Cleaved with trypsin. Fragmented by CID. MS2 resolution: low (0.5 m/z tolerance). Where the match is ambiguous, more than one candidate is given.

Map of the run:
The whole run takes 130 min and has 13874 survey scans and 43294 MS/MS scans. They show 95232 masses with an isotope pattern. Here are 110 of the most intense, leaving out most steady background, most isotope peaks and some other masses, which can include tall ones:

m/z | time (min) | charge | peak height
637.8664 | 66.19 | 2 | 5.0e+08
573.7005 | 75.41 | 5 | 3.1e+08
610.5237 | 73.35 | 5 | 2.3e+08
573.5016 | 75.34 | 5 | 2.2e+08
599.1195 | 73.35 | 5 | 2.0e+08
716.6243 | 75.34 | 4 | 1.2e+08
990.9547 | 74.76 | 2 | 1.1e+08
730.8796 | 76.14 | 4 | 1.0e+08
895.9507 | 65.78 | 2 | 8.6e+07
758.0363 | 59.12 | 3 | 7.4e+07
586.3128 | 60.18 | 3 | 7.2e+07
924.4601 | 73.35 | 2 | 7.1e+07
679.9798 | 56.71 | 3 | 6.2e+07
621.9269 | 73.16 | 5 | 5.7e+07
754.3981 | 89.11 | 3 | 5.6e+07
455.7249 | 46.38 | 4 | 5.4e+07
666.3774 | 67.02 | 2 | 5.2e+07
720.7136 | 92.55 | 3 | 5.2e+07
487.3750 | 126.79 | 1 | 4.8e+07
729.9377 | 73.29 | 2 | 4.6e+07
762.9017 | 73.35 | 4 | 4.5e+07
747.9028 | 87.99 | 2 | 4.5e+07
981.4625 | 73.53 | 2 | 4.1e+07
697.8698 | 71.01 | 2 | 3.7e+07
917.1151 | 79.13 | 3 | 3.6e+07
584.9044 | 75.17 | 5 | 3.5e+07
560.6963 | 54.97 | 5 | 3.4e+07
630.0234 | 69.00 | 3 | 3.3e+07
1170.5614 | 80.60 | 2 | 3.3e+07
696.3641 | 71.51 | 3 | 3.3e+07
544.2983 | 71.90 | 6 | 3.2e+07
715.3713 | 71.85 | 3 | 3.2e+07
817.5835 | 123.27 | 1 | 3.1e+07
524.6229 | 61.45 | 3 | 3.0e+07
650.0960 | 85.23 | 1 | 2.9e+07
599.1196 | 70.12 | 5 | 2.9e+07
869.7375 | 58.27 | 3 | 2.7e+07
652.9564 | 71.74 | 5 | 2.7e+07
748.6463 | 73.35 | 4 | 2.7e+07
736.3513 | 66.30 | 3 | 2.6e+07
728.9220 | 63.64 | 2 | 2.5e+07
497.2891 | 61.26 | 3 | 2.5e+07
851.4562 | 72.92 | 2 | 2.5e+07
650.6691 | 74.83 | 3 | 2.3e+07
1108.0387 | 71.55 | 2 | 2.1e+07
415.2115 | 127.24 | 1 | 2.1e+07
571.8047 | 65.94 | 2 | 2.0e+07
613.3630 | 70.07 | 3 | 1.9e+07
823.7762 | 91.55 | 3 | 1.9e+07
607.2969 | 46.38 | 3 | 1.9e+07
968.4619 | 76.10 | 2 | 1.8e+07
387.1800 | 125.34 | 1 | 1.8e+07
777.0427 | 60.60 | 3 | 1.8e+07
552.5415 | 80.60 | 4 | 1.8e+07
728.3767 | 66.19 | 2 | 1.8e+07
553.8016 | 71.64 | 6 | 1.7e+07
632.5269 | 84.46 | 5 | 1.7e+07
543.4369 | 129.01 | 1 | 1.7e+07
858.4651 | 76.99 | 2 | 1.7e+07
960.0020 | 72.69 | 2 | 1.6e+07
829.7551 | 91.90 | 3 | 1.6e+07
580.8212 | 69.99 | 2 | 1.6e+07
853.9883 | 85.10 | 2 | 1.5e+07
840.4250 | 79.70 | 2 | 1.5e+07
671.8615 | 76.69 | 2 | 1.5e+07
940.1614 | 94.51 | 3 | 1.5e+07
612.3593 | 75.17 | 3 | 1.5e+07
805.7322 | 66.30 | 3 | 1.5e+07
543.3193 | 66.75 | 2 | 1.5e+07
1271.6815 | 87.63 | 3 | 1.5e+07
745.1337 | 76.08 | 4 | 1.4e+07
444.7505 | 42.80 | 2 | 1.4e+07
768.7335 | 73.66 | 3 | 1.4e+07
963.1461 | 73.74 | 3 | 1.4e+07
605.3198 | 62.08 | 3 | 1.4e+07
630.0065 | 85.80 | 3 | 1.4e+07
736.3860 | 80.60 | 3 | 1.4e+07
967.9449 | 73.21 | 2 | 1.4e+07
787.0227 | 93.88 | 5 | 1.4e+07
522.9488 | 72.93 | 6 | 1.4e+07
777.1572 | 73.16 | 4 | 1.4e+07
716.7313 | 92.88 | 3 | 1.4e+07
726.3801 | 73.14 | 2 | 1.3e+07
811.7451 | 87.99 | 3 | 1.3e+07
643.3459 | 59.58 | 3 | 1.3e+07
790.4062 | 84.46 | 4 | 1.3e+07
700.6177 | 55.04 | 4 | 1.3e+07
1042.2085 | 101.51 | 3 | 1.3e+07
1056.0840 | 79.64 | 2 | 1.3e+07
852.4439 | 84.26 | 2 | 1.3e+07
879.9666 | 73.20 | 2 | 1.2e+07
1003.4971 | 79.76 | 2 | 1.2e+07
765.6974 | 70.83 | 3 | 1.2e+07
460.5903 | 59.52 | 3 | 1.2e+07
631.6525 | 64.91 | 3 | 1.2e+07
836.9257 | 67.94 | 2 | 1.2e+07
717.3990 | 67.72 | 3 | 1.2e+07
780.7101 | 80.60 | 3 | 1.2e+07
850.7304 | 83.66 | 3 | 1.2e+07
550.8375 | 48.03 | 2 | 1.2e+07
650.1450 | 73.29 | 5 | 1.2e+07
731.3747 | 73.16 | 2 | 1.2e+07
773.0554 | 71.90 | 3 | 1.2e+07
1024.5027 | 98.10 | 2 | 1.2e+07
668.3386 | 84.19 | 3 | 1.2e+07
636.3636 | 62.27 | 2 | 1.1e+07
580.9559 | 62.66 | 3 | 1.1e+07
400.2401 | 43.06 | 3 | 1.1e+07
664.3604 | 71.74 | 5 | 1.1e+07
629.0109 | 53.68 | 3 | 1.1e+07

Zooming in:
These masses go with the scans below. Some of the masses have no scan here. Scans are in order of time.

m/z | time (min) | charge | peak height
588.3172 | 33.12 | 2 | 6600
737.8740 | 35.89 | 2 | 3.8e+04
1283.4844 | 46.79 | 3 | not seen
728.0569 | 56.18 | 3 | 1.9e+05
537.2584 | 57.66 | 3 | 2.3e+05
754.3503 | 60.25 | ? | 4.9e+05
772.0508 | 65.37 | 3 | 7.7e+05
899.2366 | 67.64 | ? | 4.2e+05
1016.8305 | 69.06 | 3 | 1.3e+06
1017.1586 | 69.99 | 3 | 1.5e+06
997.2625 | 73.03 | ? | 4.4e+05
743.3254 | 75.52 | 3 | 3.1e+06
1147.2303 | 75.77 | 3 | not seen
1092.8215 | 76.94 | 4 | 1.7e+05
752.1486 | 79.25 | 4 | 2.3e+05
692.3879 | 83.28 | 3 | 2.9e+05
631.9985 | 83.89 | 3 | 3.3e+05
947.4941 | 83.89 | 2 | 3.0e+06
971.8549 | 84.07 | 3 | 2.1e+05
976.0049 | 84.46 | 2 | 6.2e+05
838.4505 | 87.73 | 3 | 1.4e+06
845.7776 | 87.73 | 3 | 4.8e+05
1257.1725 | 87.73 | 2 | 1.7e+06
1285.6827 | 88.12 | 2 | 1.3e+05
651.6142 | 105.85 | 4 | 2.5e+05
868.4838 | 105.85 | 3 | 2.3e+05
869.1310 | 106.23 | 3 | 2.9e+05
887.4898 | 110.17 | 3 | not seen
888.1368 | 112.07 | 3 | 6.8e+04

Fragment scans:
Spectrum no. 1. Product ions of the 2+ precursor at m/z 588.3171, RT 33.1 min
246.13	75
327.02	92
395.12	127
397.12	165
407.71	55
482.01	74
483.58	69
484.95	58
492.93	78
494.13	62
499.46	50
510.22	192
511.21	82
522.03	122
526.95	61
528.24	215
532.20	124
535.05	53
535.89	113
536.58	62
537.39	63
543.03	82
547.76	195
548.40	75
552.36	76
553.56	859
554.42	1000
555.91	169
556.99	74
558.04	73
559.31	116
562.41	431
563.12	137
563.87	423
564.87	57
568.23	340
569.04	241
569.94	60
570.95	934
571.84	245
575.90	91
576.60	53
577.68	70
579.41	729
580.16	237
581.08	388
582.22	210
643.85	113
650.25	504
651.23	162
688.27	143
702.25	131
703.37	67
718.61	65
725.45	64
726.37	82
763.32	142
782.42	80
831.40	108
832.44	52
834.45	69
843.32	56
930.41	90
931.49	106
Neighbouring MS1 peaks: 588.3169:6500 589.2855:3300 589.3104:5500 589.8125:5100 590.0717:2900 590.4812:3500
Plausible peptides: no peptide assigned

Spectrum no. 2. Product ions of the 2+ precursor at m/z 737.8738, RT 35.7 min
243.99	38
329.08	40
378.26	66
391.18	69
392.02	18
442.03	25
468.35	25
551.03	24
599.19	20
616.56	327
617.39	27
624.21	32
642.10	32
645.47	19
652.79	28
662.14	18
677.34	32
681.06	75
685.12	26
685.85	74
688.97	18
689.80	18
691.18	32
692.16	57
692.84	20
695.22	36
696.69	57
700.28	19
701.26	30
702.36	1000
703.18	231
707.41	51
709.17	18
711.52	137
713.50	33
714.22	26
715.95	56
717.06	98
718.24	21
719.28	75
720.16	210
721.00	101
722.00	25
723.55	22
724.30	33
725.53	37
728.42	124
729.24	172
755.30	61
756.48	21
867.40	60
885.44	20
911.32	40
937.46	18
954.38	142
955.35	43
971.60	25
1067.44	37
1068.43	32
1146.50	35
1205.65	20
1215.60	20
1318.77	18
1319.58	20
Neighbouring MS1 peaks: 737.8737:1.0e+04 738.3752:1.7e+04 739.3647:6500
Plausible peptides:
#1 (cam)-GEFLSEGGGVRGPR (less likely)
Fragment annotation: 329.08 (y3) | 755.30 (y8) | 378.26 (y8²⁺) | 616.56 (y12²⁺) | 243.99 (b2) | 391.18 (b3) | 720.16 (b6) | 1146.50 (b11) | 624.21 (y6-NH3) | 867.40 (y9-NH3) | 954.38 (y10-NH3) | 1067.44 (y11-NH3) | 702.36 (b6-H2O) | 692.16 (a6) | 392.02 (b3 iso1) | 703.18 (b6-H2O iso1) | 721.00 (b6 iso1) | 756.48 (y8 iso1) | 955.35 (y10-NH3 iso1) | 1068.43 (y11-NH3 iso1)

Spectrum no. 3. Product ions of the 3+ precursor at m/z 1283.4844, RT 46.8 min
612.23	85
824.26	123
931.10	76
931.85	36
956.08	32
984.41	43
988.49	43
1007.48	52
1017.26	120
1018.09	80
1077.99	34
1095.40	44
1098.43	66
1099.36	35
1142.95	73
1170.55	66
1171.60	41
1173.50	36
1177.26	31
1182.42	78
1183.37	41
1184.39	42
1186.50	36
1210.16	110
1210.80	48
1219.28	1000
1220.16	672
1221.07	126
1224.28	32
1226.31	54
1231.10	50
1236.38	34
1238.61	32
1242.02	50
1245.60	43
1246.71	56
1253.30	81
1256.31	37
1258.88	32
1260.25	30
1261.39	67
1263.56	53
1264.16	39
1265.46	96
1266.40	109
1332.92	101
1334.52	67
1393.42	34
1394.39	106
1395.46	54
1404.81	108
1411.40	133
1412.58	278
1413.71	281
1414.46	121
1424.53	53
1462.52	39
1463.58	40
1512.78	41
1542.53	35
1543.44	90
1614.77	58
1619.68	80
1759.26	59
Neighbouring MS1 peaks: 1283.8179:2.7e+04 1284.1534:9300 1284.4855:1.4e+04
Plausible peptides:
#1 GNC(cam)EC(cam)GSC(cam)VC(cam)VQPGSYGDTC(cam)EKC(cam)PTC(cam)PDAC(cam)SFK at M+1 (almost certain)
Fragment annotation: 612.23 (y5) | 824.26 (y7) | 984.41 (y8) | 1182.42 (y10) | 988.49 (y16²⁺) | 1017.26 (y17²⁺) | 1098.43 (y18²⁺) | 1170.55 (y20²⁺) | 1219.28 (y21²⁺) | 1332.92 (y23²⁺) | 1412.58 (y24²⁺) | 1184.39 (b10) | 1411.40 (b12) | 1253.30 (b22²⁺) | 1210.16 (y21-H2O²⁺) | 1265.46 (b11-H2O) | 1266.40 (b11-NH3) | 1393.42 (b12-H2O) | 1394.39 (b12-NH3) | 1183.37 (y10 iso1) | 1395.46 (b12-NH3 iso1)

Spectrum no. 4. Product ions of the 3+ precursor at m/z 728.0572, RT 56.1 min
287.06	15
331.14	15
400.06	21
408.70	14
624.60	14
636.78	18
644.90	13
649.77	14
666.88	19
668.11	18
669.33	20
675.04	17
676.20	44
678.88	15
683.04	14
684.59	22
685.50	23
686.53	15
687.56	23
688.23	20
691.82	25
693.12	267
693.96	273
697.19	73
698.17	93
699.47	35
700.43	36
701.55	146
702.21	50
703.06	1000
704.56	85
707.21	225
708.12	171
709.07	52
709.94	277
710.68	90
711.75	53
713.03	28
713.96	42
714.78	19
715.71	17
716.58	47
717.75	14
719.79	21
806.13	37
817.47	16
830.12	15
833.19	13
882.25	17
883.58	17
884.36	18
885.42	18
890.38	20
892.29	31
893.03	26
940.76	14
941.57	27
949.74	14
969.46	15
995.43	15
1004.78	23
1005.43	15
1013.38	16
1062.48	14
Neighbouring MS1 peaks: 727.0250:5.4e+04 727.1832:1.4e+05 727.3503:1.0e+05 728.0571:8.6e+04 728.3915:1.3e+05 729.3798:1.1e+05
Plausible peptides:
#1 RQDQLQLLIEEQDLERR (highly likely)
Fragment annotation: 688.23 (y5) | 707.21 (y11²⁺) | 892.29 (y14²⁺) | 676.20 (y16³⁺) | 400.06 (b3)

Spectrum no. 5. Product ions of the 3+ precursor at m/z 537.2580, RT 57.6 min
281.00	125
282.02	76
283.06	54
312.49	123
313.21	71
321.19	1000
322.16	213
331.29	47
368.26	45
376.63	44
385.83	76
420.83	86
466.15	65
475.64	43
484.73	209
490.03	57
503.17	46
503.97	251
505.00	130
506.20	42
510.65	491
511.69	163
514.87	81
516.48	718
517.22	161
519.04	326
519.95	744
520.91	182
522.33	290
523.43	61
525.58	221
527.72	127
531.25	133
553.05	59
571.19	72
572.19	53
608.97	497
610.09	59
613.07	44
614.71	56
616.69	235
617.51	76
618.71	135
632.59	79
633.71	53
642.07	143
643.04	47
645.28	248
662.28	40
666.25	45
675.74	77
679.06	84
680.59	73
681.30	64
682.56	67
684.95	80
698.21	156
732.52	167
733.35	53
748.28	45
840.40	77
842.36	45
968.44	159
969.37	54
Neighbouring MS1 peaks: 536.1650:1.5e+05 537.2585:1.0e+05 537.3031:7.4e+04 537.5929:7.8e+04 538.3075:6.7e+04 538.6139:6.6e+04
Plausible peptides:
#1 HAFNTAQC(cam)MFAALK (almost certain)
Fragment annotation: 331.29 (y3) | 840.40 (y7) | 420.83 (y7²⁺) | 968.44 (y8) | 484.73 (y8²⁺) | 519.95 (y9²⁺) | 571.19 (b5) | 385.83 (b7²⁺) | 732.52 (b13²⁺) | 522.33 (b9-H2O²⁺) | 969.37 (y8 iso1)

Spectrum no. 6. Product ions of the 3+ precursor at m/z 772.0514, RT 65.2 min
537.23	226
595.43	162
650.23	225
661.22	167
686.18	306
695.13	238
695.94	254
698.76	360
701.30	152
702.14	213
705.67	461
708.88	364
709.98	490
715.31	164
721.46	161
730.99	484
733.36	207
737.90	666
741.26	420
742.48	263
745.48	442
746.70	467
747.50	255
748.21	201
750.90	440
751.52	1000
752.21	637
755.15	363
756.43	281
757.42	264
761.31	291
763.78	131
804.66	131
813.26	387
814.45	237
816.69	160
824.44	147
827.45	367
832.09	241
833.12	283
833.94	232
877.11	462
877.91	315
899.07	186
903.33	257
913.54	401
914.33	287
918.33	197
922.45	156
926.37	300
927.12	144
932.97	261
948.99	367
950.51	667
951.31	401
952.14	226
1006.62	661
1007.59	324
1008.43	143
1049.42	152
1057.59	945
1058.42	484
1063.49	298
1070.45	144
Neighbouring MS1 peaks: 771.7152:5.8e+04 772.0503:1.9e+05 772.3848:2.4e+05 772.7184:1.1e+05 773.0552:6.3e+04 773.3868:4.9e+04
Plausible peptides:
#1 SITLFVQEDRAQLYIDC(cam)DK (almost certain)
Fragment annotation: 537.23 (y4) | 650.23 (y5) | 813.26 (y6) | 926.37 (y7) | 698.76 (y11²⁺) | 827.45 (y13²⁺) | 877.11 (y14²⁺) | 950.51 (y15²⁺) | 1057.59 (y17²⁺) | 705.67 (y17³⁺) | 595.43 (b10²⁺) | 695.13 (b12²⁺) | 751.52 (b13²⁺) | 833.12 (b14²⁺) | 814.45 (y6 iso1)

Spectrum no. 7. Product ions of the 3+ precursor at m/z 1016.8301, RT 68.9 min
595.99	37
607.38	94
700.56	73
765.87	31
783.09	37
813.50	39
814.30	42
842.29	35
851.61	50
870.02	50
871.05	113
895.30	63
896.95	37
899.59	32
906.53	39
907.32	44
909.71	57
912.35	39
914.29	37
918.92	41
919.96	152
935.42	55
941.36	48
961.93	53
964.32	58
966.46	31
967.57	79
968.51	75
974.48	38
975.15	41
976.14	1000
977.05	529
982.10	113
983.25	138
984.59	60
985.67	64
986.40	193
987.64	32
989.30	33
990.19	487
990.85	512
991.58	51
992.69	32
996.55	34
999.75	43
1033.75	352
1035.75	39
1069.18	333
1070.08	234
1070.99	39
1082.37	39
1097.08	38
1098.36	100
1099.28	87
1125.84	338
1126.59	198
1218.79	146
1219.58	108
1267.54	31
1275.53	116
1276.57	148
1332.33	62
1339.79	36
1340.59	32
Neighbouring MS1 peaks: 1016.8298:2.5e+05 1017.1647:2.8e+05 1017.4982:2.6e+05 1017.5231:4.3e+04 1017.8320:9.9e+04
Plausible peptides:
#1 IDAAQNWLADPNGGPEGEEQIRGALAEAR (highly likely)
Fragment annotation: 607.38 (y11²⁺) | 813.50 (y15²⁺) | 976.14 (y19²⁺) | 1033.75 (y20²⁺) | 1069.18 (y21²⁺) | 1125.84 (y22²⁺) | 1218.79 (y23²⁺) | 1275.53 (y24²⁺) | 1339.79 (y25²⁺) | 912.35 (b8) | 1098.36 (b10) | 983.25 (b19²⁺ or b9) | 1099.28 (b10 iso1)

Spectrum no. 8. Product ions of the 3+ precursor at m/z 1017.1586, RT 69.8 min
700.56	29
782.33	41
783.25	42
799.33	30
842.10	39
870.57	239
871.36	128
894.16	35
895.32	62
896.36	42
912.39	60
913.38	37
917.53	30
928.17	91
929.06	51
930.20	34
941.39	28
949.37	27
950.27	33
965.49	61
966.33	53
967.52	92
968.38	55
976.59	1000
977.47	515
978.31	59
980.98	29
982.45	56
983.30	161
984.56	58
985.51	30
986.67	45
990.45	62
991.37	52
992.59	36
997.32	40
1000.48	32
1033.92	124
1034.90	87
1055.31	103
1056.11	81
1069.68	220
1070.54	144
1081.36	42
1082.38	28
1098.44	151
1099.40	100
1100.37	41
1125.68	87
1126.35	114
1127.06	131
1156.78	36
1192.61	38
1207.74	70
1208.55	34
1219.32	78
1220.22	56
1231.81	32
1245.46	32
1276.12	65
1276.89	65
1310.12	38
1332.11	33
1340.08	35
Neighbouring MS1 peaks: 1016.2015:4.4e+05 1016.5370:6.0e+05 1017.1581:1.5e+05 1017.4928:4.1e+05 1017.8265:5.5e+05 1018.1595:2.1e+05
Plausible peptides:
#1 IDAAQNWLADPN(deam)GGPEGEEQIRGALAEAR (about even)
Fragment annotation: 870.57 (y17²⁺) | 928.17 (y18²⁺) | 976.59 (y19²⁺) | 1033.92 (y20²⁺) | 1069.68 (y21²⁺) | 1126.35 (y22²⁺) | 1276.12 (y24²⁺) | 799.33 (b7) | 912.39 (b8) | 1098.44 (b10) | 967.52 (y19-H2O²⁺) | 965.49 (b9-H2O) | 983.30 (b9 or b19²⁺) | 913.38 (b8 iso1) | 1099.40 (b10 iso1)

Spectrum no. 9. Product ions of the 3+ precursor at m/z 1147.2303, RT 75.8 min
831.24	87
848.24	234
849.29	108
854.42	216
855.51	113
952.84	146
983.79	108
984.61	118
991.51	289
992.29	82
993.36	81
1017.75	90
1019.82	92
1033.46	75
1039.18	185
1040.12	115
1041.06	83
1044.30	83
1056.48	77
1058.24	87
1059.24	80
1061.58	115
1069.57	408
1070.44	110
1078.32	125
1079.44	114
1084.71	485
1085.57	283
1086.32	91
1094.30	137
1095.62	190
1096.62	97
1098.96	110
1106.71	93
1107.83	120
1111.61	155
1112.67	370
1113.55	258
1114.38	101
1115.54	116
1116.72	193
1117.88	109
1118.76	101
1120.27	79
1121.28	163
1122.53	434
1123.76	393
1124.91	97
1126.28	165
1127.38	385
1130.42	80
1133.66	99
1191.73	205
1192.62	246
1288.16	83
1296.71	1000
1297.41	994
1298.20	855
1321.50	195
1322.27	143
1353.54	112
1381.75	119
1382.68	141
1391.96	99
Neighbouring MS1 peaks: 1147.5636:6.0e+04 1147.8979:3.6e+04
Plausible peptides:
#1 IFEC(cam)QGLPIVN(deam)GQC(cam)DPYATVTLAGPFRSEAK (about even)
#2 IFEC(cam)QGLPIVNGQ(deam)C(cam)DPYATVTLAGPFRSEAK (less likely)
Fragment annotation, taking the likeliest candidate: 854.42 (y16²⁺) | 1056.48 (y19²⁺) | 1084.71 (y20²⁺) | 1191.73 (y22²⁺) | 1296.71 (y24²⁺) | 1381.75 (y26²⁺)

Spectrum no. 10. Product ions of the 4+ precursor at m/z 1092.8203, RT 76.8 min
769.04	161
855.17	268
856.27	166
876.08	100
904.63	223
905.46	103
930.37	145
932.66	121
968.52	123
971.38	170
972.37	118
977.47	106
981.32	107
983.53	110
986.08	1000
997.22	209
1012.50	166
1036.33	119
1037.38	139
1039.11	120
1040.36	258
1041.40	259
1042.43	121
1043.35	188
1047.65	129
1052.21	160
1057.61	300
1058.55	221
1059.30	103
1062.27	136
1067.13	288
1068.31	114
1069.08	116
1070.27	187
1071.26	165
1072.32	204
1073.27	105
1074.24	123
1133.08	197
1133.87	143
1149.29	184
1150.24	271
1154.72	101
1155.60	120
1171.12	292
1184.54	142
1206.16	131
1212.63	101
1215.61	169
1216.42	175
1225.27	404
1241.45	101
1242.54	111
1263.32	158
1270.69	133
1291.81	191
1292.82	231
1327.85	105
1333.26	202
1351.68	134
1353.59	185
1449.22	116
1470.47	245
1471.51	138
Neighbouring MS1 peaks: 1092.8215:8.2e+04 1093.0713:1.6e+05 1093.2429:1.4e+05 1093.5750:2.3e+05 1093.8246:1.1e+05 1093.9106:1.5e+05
Plausible peptides: no confident match

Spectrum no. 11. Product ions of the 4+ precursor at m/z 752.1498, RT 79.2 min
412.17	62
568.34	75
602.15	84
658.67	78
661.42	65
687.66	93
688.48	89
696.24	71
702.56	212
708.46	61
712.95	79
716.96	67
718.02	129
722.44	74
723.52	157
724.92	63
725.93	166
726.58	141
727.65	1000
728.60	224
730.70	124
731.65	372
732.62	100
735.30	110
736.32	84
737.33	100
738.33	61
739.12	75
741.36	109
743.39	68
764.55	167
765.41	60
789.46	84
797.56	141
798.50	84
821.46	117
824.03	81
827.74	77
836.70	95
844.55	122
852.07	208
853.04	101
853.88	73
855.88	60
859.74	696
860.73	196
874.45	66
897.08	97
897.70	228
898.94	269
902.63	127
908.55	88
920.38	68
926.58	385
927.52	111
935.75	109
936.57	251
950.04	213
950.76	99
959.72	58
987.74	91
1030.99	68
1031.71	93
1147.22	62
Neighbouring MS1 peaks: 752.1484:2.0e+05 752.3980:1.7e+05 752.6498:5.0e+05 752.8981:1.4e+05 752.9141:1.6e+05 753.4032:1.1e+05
Plausible peptides:
#1 TGASIDAVTESGLTPLH(cam)VASFMGHLPIVK (less likely)
#2 TGASIDAVTESGLTPLHVASFMGH(cam)LPIVK (less likely)
#3 TGASIDAVTESGLTPLHVASFM(cam)GHLPIVK (less likely)
Fragment annotation, taking the likeliest candidate: 852.07 (y15²⁺) | 902.63 (y16²⁺) | 987.74 (y18²⁺) | 1030.99 (y19²⁺) | 764.55 (y21³⁺) | 797.56 (y22³⁺) | 821.46 (y23³⁺) | 859.74 (y24³⁺) | 926.58 (y26³⁺) | 412.17 (b5-H2O) | 950.04 (y27³⁺ or y17-H2O²⁺)

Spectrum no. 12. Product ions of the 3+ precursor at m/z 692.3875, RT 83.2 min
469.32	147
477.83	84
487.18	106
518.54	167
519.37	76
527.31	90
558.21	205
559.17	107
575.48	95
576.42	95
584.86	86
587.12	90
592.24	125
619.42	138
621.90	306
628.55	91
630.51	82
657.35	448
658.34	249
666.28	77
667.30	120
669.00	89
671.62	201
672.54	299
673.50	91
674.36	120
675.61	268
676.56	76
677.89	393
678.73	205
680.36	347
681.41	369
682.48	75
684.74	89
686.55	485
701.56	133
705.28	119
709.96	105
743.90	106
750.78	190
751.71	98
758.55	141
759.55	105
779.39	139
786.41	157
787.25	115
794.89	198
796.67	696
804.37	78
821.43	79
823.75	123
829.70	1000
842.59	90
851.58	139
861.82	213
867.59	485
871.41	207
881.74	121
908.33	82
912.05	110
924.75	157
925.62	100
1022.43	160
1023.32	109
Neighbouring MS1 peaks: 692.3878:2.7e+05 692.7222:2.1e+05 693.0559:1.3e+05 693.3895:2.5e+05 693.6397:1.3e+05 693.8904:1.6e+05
Plausible peptides:
#1 QVETIRNLVDSYVAIINK (almost certain)
Fragment annotation: 487.18 (y4) | 558.21 (y5) | 657.35 (y6) | 1022.43 (y9) | 924.75 (y16²⁺) | 477.83 (b8²⁺) | 527.31 (b9²⁺) | 584.86 (b10²⁺) | 628.55 (b11²⁺) | 709.96 (b12²⁺) | 794.89 (b14²⁺) | 686.55 (prec-H2O³⁺) | 658.34 (y6 iso1) | 1023.32 (y9 iso1)

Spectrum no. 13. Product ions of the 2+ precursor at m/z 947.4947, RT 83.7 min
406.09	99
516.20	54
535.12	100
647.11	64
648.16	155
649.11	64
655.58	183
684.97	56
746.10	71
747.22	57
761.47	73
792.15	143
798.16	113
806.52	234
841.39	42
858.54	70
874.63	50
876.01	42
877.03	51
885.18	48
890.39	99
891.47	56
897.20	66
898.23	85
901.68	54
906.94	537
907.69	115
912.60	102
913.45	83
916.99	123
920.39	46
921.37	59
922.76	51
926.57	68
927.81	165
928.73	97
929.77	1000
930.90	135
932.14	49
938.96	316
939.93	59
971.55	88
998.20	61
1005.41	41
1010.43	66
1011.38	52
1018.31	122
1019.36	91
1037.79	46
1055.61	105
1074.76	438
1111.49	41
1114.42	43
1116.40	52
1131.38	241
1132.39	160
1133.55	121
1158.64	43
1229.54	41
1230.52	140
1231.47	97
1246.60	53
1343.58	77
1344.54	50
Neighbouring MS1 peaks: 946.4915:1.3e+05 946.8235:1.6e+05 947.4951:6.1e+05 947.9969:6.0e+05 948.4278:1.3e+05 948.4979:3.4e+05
Plausible peptides:
#1 QSTSFLVLQEILESDGK (almost certain)
Fragment annotation: 406.09 (y4) | 535.12 (y5) | 648.16 (y6) | 761.47 (y7) | 890.39 (y8) | 1018.31 (y9) | 1131.38 (y10) | 1230.52 (y11) | 1343.58 (y12) | 1246.60 (b11) | 1114.42 (y10-NH3) | 647.11 (b6-NH3) | 1116.40 (b10-NH3) | 1229.54 (b11-NH3) | 649.11 (y6 iso1) | 891.47 (y8 iso1) | 1019.36 (y9 iso1) | 1132.39 (y10 iso1) | 1231.47 (y11 iso1) | 1344.54 (y12 iso1)

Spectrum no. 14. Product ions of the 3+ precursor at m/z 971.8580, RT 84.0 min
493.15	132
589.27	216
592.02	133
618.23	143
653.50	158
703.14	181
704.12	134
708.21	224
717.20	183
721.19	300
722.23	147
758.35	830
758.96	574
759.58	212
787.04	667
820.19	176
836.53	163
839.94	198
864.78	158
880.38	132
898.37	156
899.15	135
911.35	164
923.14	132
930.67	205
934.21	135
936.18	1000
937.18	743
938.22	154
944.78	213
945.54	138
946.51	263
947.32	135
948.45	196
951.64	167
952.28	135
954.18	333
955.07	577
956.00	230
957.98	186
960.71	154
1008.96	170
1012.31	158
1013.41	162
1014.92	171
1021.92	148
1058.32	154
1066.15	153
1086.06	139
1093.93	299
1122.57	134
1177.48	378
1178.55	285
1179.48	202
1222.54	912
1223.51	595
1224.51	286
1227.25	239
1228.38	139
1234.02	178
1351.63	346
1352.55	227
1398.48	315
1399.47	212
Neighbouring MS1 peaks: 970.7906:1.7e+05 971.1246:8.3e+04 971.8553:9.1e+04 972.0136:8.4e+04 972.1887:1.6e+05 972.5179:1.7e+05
Plausible peptides:
#1 (cam)-IGEWELIQESGVPLKPLFGPGYTGIR (less likely)
Fragment annotation: 1177.48 (y11) | 653.50 (y12²⁺) | 758.35 (y14²⁺) | 836.53 (y16²⁺) | 944.78 (y18²⁺) | 898.37 (b7) | 1398.48 (b12) | 880.38 (b7-H2O or y17²⁺) | 1178.55 (y11 iso1) | 1399.47 (b12 iso1)

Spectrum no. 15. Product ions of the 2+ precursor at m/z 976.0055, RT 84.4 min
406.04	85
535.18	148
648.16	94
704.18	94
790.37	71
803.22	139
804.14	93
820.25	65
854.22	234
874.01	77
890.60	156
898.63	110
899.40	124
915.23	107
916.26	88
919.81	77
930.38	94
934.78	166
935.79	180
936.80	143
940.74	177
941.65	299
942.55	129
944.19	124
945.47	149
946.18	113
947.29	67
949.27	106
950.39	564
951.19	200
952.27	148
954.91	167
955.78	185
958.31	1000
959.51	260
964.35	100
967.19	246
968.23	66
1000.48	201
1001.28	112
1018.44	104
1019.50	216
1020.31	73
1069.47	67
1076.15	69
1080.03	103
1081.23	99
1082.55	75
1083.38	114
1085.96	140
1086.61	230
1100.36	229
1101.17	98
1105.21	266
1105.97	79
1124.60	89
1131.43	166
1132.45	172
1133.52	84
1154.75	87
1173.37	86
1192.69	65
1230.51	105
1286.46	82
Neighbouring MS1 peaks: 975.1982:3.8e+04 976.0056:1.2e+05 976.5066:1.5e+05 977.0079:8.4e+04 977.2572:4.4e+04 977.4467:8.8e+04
Plausible peptides:
#1 (cam)-QSTSFLVLQEILESDGK (less likely)
Fragment annotation: 406.04 (y4) | 535.18 (y5) | 648.16 (y6) | 890.60 (y8) | 1018.44 (y9) | 1131.43 (y10) | 1230.51 (y11) | 820.25 (b7) | 1000.48 (y9-H2O) | 704.18 (b6-NH3) | 803.22 (b7-NH3) | 967.19 (prec-H2O²⁺) | 804.14 (b7-NH3 iso1)

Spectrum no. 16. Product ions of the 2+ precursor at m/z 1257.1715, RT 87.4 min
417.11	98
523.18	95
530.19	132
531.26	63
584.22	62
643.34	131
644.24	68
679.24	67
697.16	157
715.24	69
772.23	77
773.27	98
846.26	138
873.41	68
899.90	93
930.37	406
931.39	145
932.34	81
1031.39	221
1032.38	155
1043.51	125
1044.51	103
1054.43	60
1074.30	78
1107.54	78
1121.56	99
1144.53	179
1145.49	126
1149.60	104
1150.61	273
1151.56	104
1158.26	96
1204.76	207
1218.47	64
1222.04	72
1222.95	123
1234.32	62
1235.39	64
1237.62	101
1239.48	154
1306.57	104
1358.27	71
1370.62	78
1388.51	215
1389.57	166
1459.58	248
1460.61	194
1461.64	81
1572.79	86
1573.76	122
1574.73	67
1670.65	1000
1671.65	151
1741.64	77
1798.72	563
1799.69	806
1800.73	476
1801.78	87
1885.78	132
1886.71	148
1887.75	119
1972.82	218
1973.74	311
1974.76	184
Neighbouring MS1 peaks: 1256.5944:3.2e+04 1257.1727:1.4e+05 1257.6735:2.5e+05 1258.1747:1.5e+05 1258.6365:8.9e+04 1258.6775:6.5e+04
Plausible peptides:
#1 TIGGVISSPELAEDLTGTEILLER (almost certain)
Fragment annotation: 417.11 (y3) | 530.19 (y4) | 643.34 (y5) | 772.23 (y6) | 873.41 (y7) | 930.37 (y8) | 1031.39 (y9) | 1144.53 (y10) | 1388.51 (y12) | 1459.58 (y13) | 1572.79 (y14) | 1798.72 (y16) | 899.90 (y16²⁺) | 1885.78 (y17) | 1972.82 (y18) | 1043.51 (y19²⁺) | 1121.56 (y21²⁺) | 715.24 (b8) | 1054.43 (b11) | 1741.64 (b18) | 1370.62 (y12-H2O) | 523.18 (b6-H2O) | 697.16 (b8-H2O) | 1107.54 (b12-H2O) | 531.26 (y4 iso1) | 644.24 (y5 iso1) | 931.39 (y8 iso1) | 1032.38 (y9 iso1) | 1145.49 (y10 iso1) | 1389.57 (y12 iso1) | 1460.61 (y13 iso1) | 1886.71 (y17 iso1) | 1973.74 (y18 iso1)

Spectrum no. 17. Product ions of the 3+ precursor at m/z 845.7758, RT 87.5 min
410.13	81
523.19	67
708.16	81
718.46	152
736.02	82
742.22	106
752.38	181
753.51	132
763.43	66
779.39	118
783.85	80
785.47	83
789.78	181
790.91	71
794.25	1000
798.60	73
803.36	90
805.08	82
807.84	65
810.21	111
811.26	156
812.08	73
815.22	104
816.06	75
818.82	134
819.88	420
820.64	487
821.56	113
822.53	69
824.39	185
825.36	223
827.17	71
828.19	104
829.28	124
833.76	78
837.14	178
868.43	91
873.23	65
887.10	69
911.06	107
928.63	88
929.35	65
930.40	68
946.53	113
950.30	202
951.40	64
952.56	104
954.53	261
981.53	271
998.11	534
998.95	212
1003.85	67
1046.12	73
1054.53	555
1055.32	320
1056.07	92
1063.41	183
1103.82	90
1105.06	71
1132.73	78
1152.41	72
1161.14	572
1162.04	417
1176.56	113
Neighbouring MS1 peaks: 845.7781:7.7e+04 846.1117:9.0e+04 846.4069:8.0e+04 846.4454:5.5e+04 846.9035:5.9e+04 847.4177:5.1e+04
Plausible peptides:
#1 TIGGVISSPELAEDLTGTEILLER with a sodium ion in place of a proton (+21.982 Da); the site is not settled (about even)
Fragment annotation: 794.25 (y6) | 952.56 (y8) | 911.06 (y16²⁺) | 954.53 (y17²⁺) | 998.11 (y18²⁺) | 1132.73 (y21²⁺) | 1161.14 (y22²⁺) | 742.22 (b15²⁺) | 820.64 (b17²⁺) | 1054.53 (b11 or y19²⁺)

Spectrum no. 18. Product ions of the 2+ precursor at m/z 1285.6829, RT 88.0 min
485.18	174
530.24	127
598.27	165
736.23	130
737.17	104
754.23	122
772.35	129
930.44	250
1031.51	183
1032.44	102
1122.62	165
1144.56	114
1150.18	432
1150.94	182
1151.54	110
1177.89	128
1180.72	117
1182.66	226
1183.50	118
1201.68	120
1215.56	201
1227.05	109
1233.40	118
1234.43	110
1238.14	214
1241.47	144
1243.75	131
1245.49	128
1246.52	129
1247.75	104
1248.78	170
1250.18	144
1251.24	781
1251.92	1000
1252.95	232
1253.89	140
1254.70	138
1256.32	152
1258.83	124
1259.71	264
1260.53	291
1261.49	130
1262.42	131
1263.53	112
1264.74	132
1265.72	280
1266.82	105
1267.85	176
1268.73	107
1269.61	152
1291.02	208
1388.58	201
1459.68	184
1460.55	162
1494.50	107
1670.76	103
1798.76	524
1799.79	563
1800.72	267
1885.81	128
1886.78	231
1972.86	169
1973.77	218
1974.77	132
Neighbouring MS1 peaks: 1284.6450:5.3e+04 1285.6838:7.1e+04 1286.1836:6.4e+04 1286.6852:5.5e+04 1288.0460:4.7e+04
Compared with scan 16, this peptide measures about 57.02 Da heavier. Shared peaks include that scan's y4, y8, y9, y10, y12, y13, y17 and y18. Shifted by that mass, divided by the ion's charge: that scan's y21²⁺ to 1150.18 (y22²⁺ here).
Plausible peptides:
#1 (cam)-TIGGVISSPELAEDLTGTEILLER (more likely than not)
Fragment annotation: 530.24 (y4) | 930.44 (y8) | 1031.51 (y9) | 1144.56 (y10) | 1259.71 (y11) | 1388.58 (y12) | 1459.68 (y13) | 1885.81 (y17) | 1972.86 (y18) | 1150.18 (y22²⁺) | 485.18 (b5) | 598.27 (b6) | 1182.66 (b12) | 754.23 (b8-H2O or y6-H2O) | 772.35 (b8 or y6) | 1798.76 (y16 or b18) | 1032.44 (y9 iso1) | 1183.50 (b12 iso1) | 1460.55 (y13 iso1) | 1973.77 (y18 iso1)

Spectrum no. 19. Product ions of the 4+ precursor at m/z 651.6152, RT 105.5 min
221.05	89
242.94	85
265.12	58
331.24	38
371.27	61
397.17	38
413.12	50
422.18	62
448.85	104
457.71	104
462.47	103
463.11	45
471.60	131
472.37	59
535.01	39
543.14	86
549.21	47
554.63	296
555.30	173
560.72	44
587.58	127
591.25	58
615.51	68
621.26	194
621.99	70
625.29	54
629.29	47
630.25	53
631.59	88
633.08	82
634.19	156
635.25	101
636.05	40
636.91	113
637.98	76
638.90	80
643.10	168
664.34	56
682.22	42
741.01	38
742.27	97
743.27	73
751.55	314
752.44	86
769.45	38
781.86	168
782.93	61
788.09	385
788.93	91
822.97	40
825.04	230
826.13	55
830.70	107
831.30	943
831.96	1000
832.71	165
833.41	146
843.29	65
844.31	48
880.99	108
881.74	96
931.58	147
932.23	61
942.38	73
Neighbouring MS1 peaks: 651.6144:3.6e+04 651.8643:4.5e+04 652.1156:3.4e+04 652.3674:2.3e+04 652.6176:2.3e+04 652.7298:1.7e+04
Plausible peptides:
#1 IEKELETVC(cam)NDVLALLDKFLIK (almost certain)
Fragment annotation: 636.91 (y11²⁺) | 751.55 (y13²⁺) | 831.96 (y14²⁺) | 880.99 (y15²⁺) | 931.58 (y16²⁺) | 788.09 (y20³⁺) | 242.94 (b2) | 371.27 (b3) | 742.27 (b6) | 942.38 (b8)

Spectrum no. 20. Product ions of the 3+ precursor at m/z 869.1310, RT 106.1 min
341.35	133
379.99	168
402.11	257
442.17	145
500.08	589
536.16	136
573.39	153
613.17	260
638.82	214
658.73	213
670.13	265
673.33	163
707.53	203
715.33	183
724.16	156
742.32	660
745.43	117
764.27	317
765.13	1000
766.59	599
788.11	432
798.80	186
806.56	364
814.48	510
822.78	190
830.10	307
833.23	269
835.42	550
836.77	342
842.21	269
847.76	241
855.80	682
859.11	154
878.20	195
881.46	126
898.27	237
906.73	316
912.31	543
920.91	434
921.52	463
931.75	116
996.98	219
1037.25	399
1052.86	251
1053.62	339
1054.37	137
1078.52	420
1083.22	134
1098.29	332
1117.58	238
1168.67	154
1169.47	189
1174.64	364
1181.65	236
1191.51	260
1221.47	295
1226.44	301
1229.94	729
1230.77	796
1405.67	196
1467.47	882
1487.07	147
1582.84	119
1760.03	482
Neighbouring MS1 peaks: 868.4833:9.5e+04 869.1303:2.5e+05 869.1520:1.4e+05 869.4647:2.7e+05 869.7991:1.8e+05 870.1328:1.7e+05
Plausible peptides:
#1 IEKELEAVC(cam)QDVLSLLDNYLIK (almost certain)
Fragment annotation: 536.16 (y4) | 765.13 (y6) | 878.20 (y7) | 1078.52 (y9) | 1191.51 (y10) | 1405.67 (y12) | 847.76 (y14²⁺) | 996.98 (y17²⁺) | 1053.62 (y18²⁺) | 500.08 (b4) | 613.17 (b5) | 742.32 (b6) | 912.31 (b8) | 658.73 (b11²⁺) | 707.53 (b12²⁺) | 764.27 (b13²⁺) | 920.91 (b16²⁺) | 1229.94 (b21²⁺) | 724.16 (b6-H2O) | 1054.37 (b9-H2O) | 798.80 (b14-H2O²⁺) | 1221.47 (b21-NH3²⁺ or b21-H2O²⁺)

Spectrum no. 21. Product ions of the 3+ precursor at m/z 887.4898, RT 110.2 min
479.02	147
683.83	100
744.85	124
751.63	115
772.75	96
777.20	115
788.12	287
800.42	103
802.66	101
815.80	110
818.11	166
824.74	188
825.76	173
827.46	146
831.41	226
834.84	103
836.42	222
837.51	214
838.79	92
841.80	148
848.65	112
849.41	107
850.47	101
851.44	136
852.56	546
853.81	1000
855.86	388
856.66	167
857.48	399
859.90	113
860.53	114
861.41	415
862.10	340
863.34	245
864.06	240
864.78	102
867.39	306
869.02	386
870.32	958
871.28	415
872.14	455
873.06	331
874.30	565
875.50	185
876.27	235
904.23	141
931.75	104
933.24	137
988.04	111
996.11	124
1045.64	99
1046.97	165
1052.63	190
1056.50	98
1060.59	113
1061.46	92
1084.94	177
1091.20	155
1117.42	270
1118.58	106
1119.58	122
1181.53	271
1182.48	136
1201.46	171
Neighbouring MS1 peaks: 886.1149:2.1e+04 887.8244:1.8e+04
Plausible peptides:
#1 (cam)-IEKELETVC(cam)NDVLALLDKFLIK (about even)
#2 IE(cam)KELETVC(cam)NDVLALLDKFLIK (less likely)
#3 IEK(cam)ELETVC(cam)NDVLALLDKFLIK (less likely)
Fragment annotation, taking the likeliest candidate: 1060.59 (y9) | 751.63 (y13²⁺) | 831.41 (y14²⁺) | 931.75 (y16²⁺) | 996.11 (y17²⁺) | 1052.63 (y18²⁺) | 1117.42 (y19²⁺) | 1181.53 (y20²⁺) | 836.42 (b14²⁺) | 1201.46 (b20²⁺) | 1061.46 (y9 iso1)

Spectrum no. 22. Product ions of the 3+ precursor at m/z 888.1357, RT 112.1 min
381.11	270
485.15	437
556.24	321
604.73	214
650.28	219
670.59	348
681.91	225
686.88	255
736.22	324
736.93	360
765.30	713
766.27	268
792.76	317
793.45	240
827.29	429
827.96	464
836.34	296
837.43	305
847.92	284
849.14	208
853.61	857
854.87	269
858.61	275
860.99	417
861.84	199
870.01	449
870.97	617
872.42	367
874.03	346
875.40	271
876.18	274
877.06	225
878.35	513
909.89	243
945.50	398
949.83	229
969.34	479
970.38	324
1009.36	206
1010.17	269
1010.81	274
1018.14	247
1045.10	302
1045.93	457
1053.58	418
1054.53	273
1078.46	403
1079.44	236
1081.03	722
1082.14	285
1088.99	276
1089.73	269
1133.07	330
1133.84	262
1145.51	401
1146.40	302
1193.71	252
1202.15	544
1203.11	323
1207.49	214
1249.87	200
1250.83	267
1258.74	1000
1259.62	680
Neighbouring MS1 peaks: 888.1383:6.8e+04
Compared with scan 20, this peptide measures about 57.01 Da heavier. The peaks in common include that scan's y6, y7, y9 and y18²⁺. Moved by the same mass, divided by the ion's charge: that scan's b8 to 969.34, b11²⁺ to 686.88, b12²⁺ to 736.22, b13²⁺ to 792.76, b16²⁺ to 949.83.
Plausible peptides:
#1 (cam)-IEKELEAVC(cam)QDVLSLLDNYLIK (about even)
#2 IEKE(cam)LEAVC(cam)QDVLSLLDNYLIK (less likely)
#3 IE(cam)KELEAVC(cam)QDVLSLLDNYLIK (less likely)
Fragment annotation, taking the likeliest candidate: 650.28 (y5) | 765.30 (y6) | 878.35 (y7) | 1078.46 (y9) | 1053.58 (y18²⁺) | 969.34 (b8) | 485.15 (b8²⁺) | 686.88 (b11²⁺) | 736.22 (b12²⁺) | 792.76 (b13²⁺) | 836.34 (b14²⁺) | 949.83 (b16²⁺) | 1145.51 (b19²⁺) | 1202.15 (b20²⁺) | 1258.74 (b21²⁺) | 766.27 (y6 iso1) | 970.38 (b8 iso1) | 1079.44 (y9 iso1)

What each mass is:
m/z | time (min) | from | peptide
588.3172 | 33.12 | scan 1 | unlabelled
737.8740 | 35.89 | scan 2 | (cam)-GEFLSEGGGVRGPR (only a guess)
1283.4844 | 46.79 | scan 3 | GNC(cam)EC(cam)GSC(cam)VC(cam)VQPGSYGDTC(cam)EKC(cam)PTC(cam)PDAC(cam)SFK at M+1
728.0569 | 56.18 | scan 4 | RQDQLQLLIEEQDLERR
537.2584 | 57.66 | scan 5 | HAFNTAQC(cam)MFAALK
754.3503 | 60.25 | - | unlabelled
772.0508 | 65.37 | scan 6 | SITLFVQEDRAQLYIDC(cam)DK
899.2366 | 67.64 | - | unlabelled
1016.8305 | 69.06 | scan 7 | IDAAQNWLADPNGGPEGEEQIRGALAEAR
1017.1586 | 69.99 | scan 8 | IDAAQNWLADPN(deam)GGPEGEEQIRGALAEAR (only a guess)
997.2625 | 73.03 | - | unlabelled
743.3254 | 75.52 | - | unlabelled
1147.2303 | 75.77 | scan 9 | IFEC(cam)QGLPIVN(deam)GQC(cam)DPYATVTLAGPFRSEAK (uncertain)
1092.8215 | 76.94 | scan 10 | unlabelled
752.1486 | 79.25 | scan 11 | TGASIDAVTESGLTPLH(cam)VASFMGHLPIVK (only a guess)
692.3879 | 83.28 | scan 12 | QVETIRNLVDSYVAIINK
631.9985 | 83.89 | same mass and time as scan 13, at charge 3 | QSTSFLVLQEILESDGK
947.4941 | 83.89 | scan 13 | QSTSFLVLQEILESDGK
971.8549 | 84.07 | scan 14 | (cam)-IGEWELIQESGVPLKPLFGPGYTGIR (only a guess)
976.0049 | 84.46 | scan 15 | (cam)-QSTSFLVLQEILESDGK (only a guess)
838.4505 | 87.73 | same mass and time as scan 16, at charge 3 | TIGGVISSPELAEDLTGTEILLER
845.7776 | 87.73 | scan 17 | TIGGVISSPELAEDLTGTEILLER + a sodium ion in place of a proton (+21.982 Da) (site open) (only a guess)
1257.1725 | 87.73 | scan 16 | TIGGVISSPELAEDLTGTEILLER
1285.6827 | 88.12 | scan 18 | (cam)-TIGGVISSPELAEDLTGTEILLER (uncertain)
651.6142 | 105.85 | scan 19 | IEKELETVC(cam)NDVLALLDKFLIK
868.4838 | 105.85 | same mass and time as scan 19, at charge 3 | IEKELETVC(cam)NDVLALLDKFLIK
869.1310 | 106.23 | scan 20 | IEKELEAVC(cam)QDVLSLLDNYLIK
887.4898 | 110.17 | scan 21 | (cam)-IEKELETVC(cam)NDVLALLDKFLIK (only a guess)
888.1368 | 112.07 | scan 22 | (cam)-IEKELEAVC(cam)QDVLSLLDNYLIK (uncertain)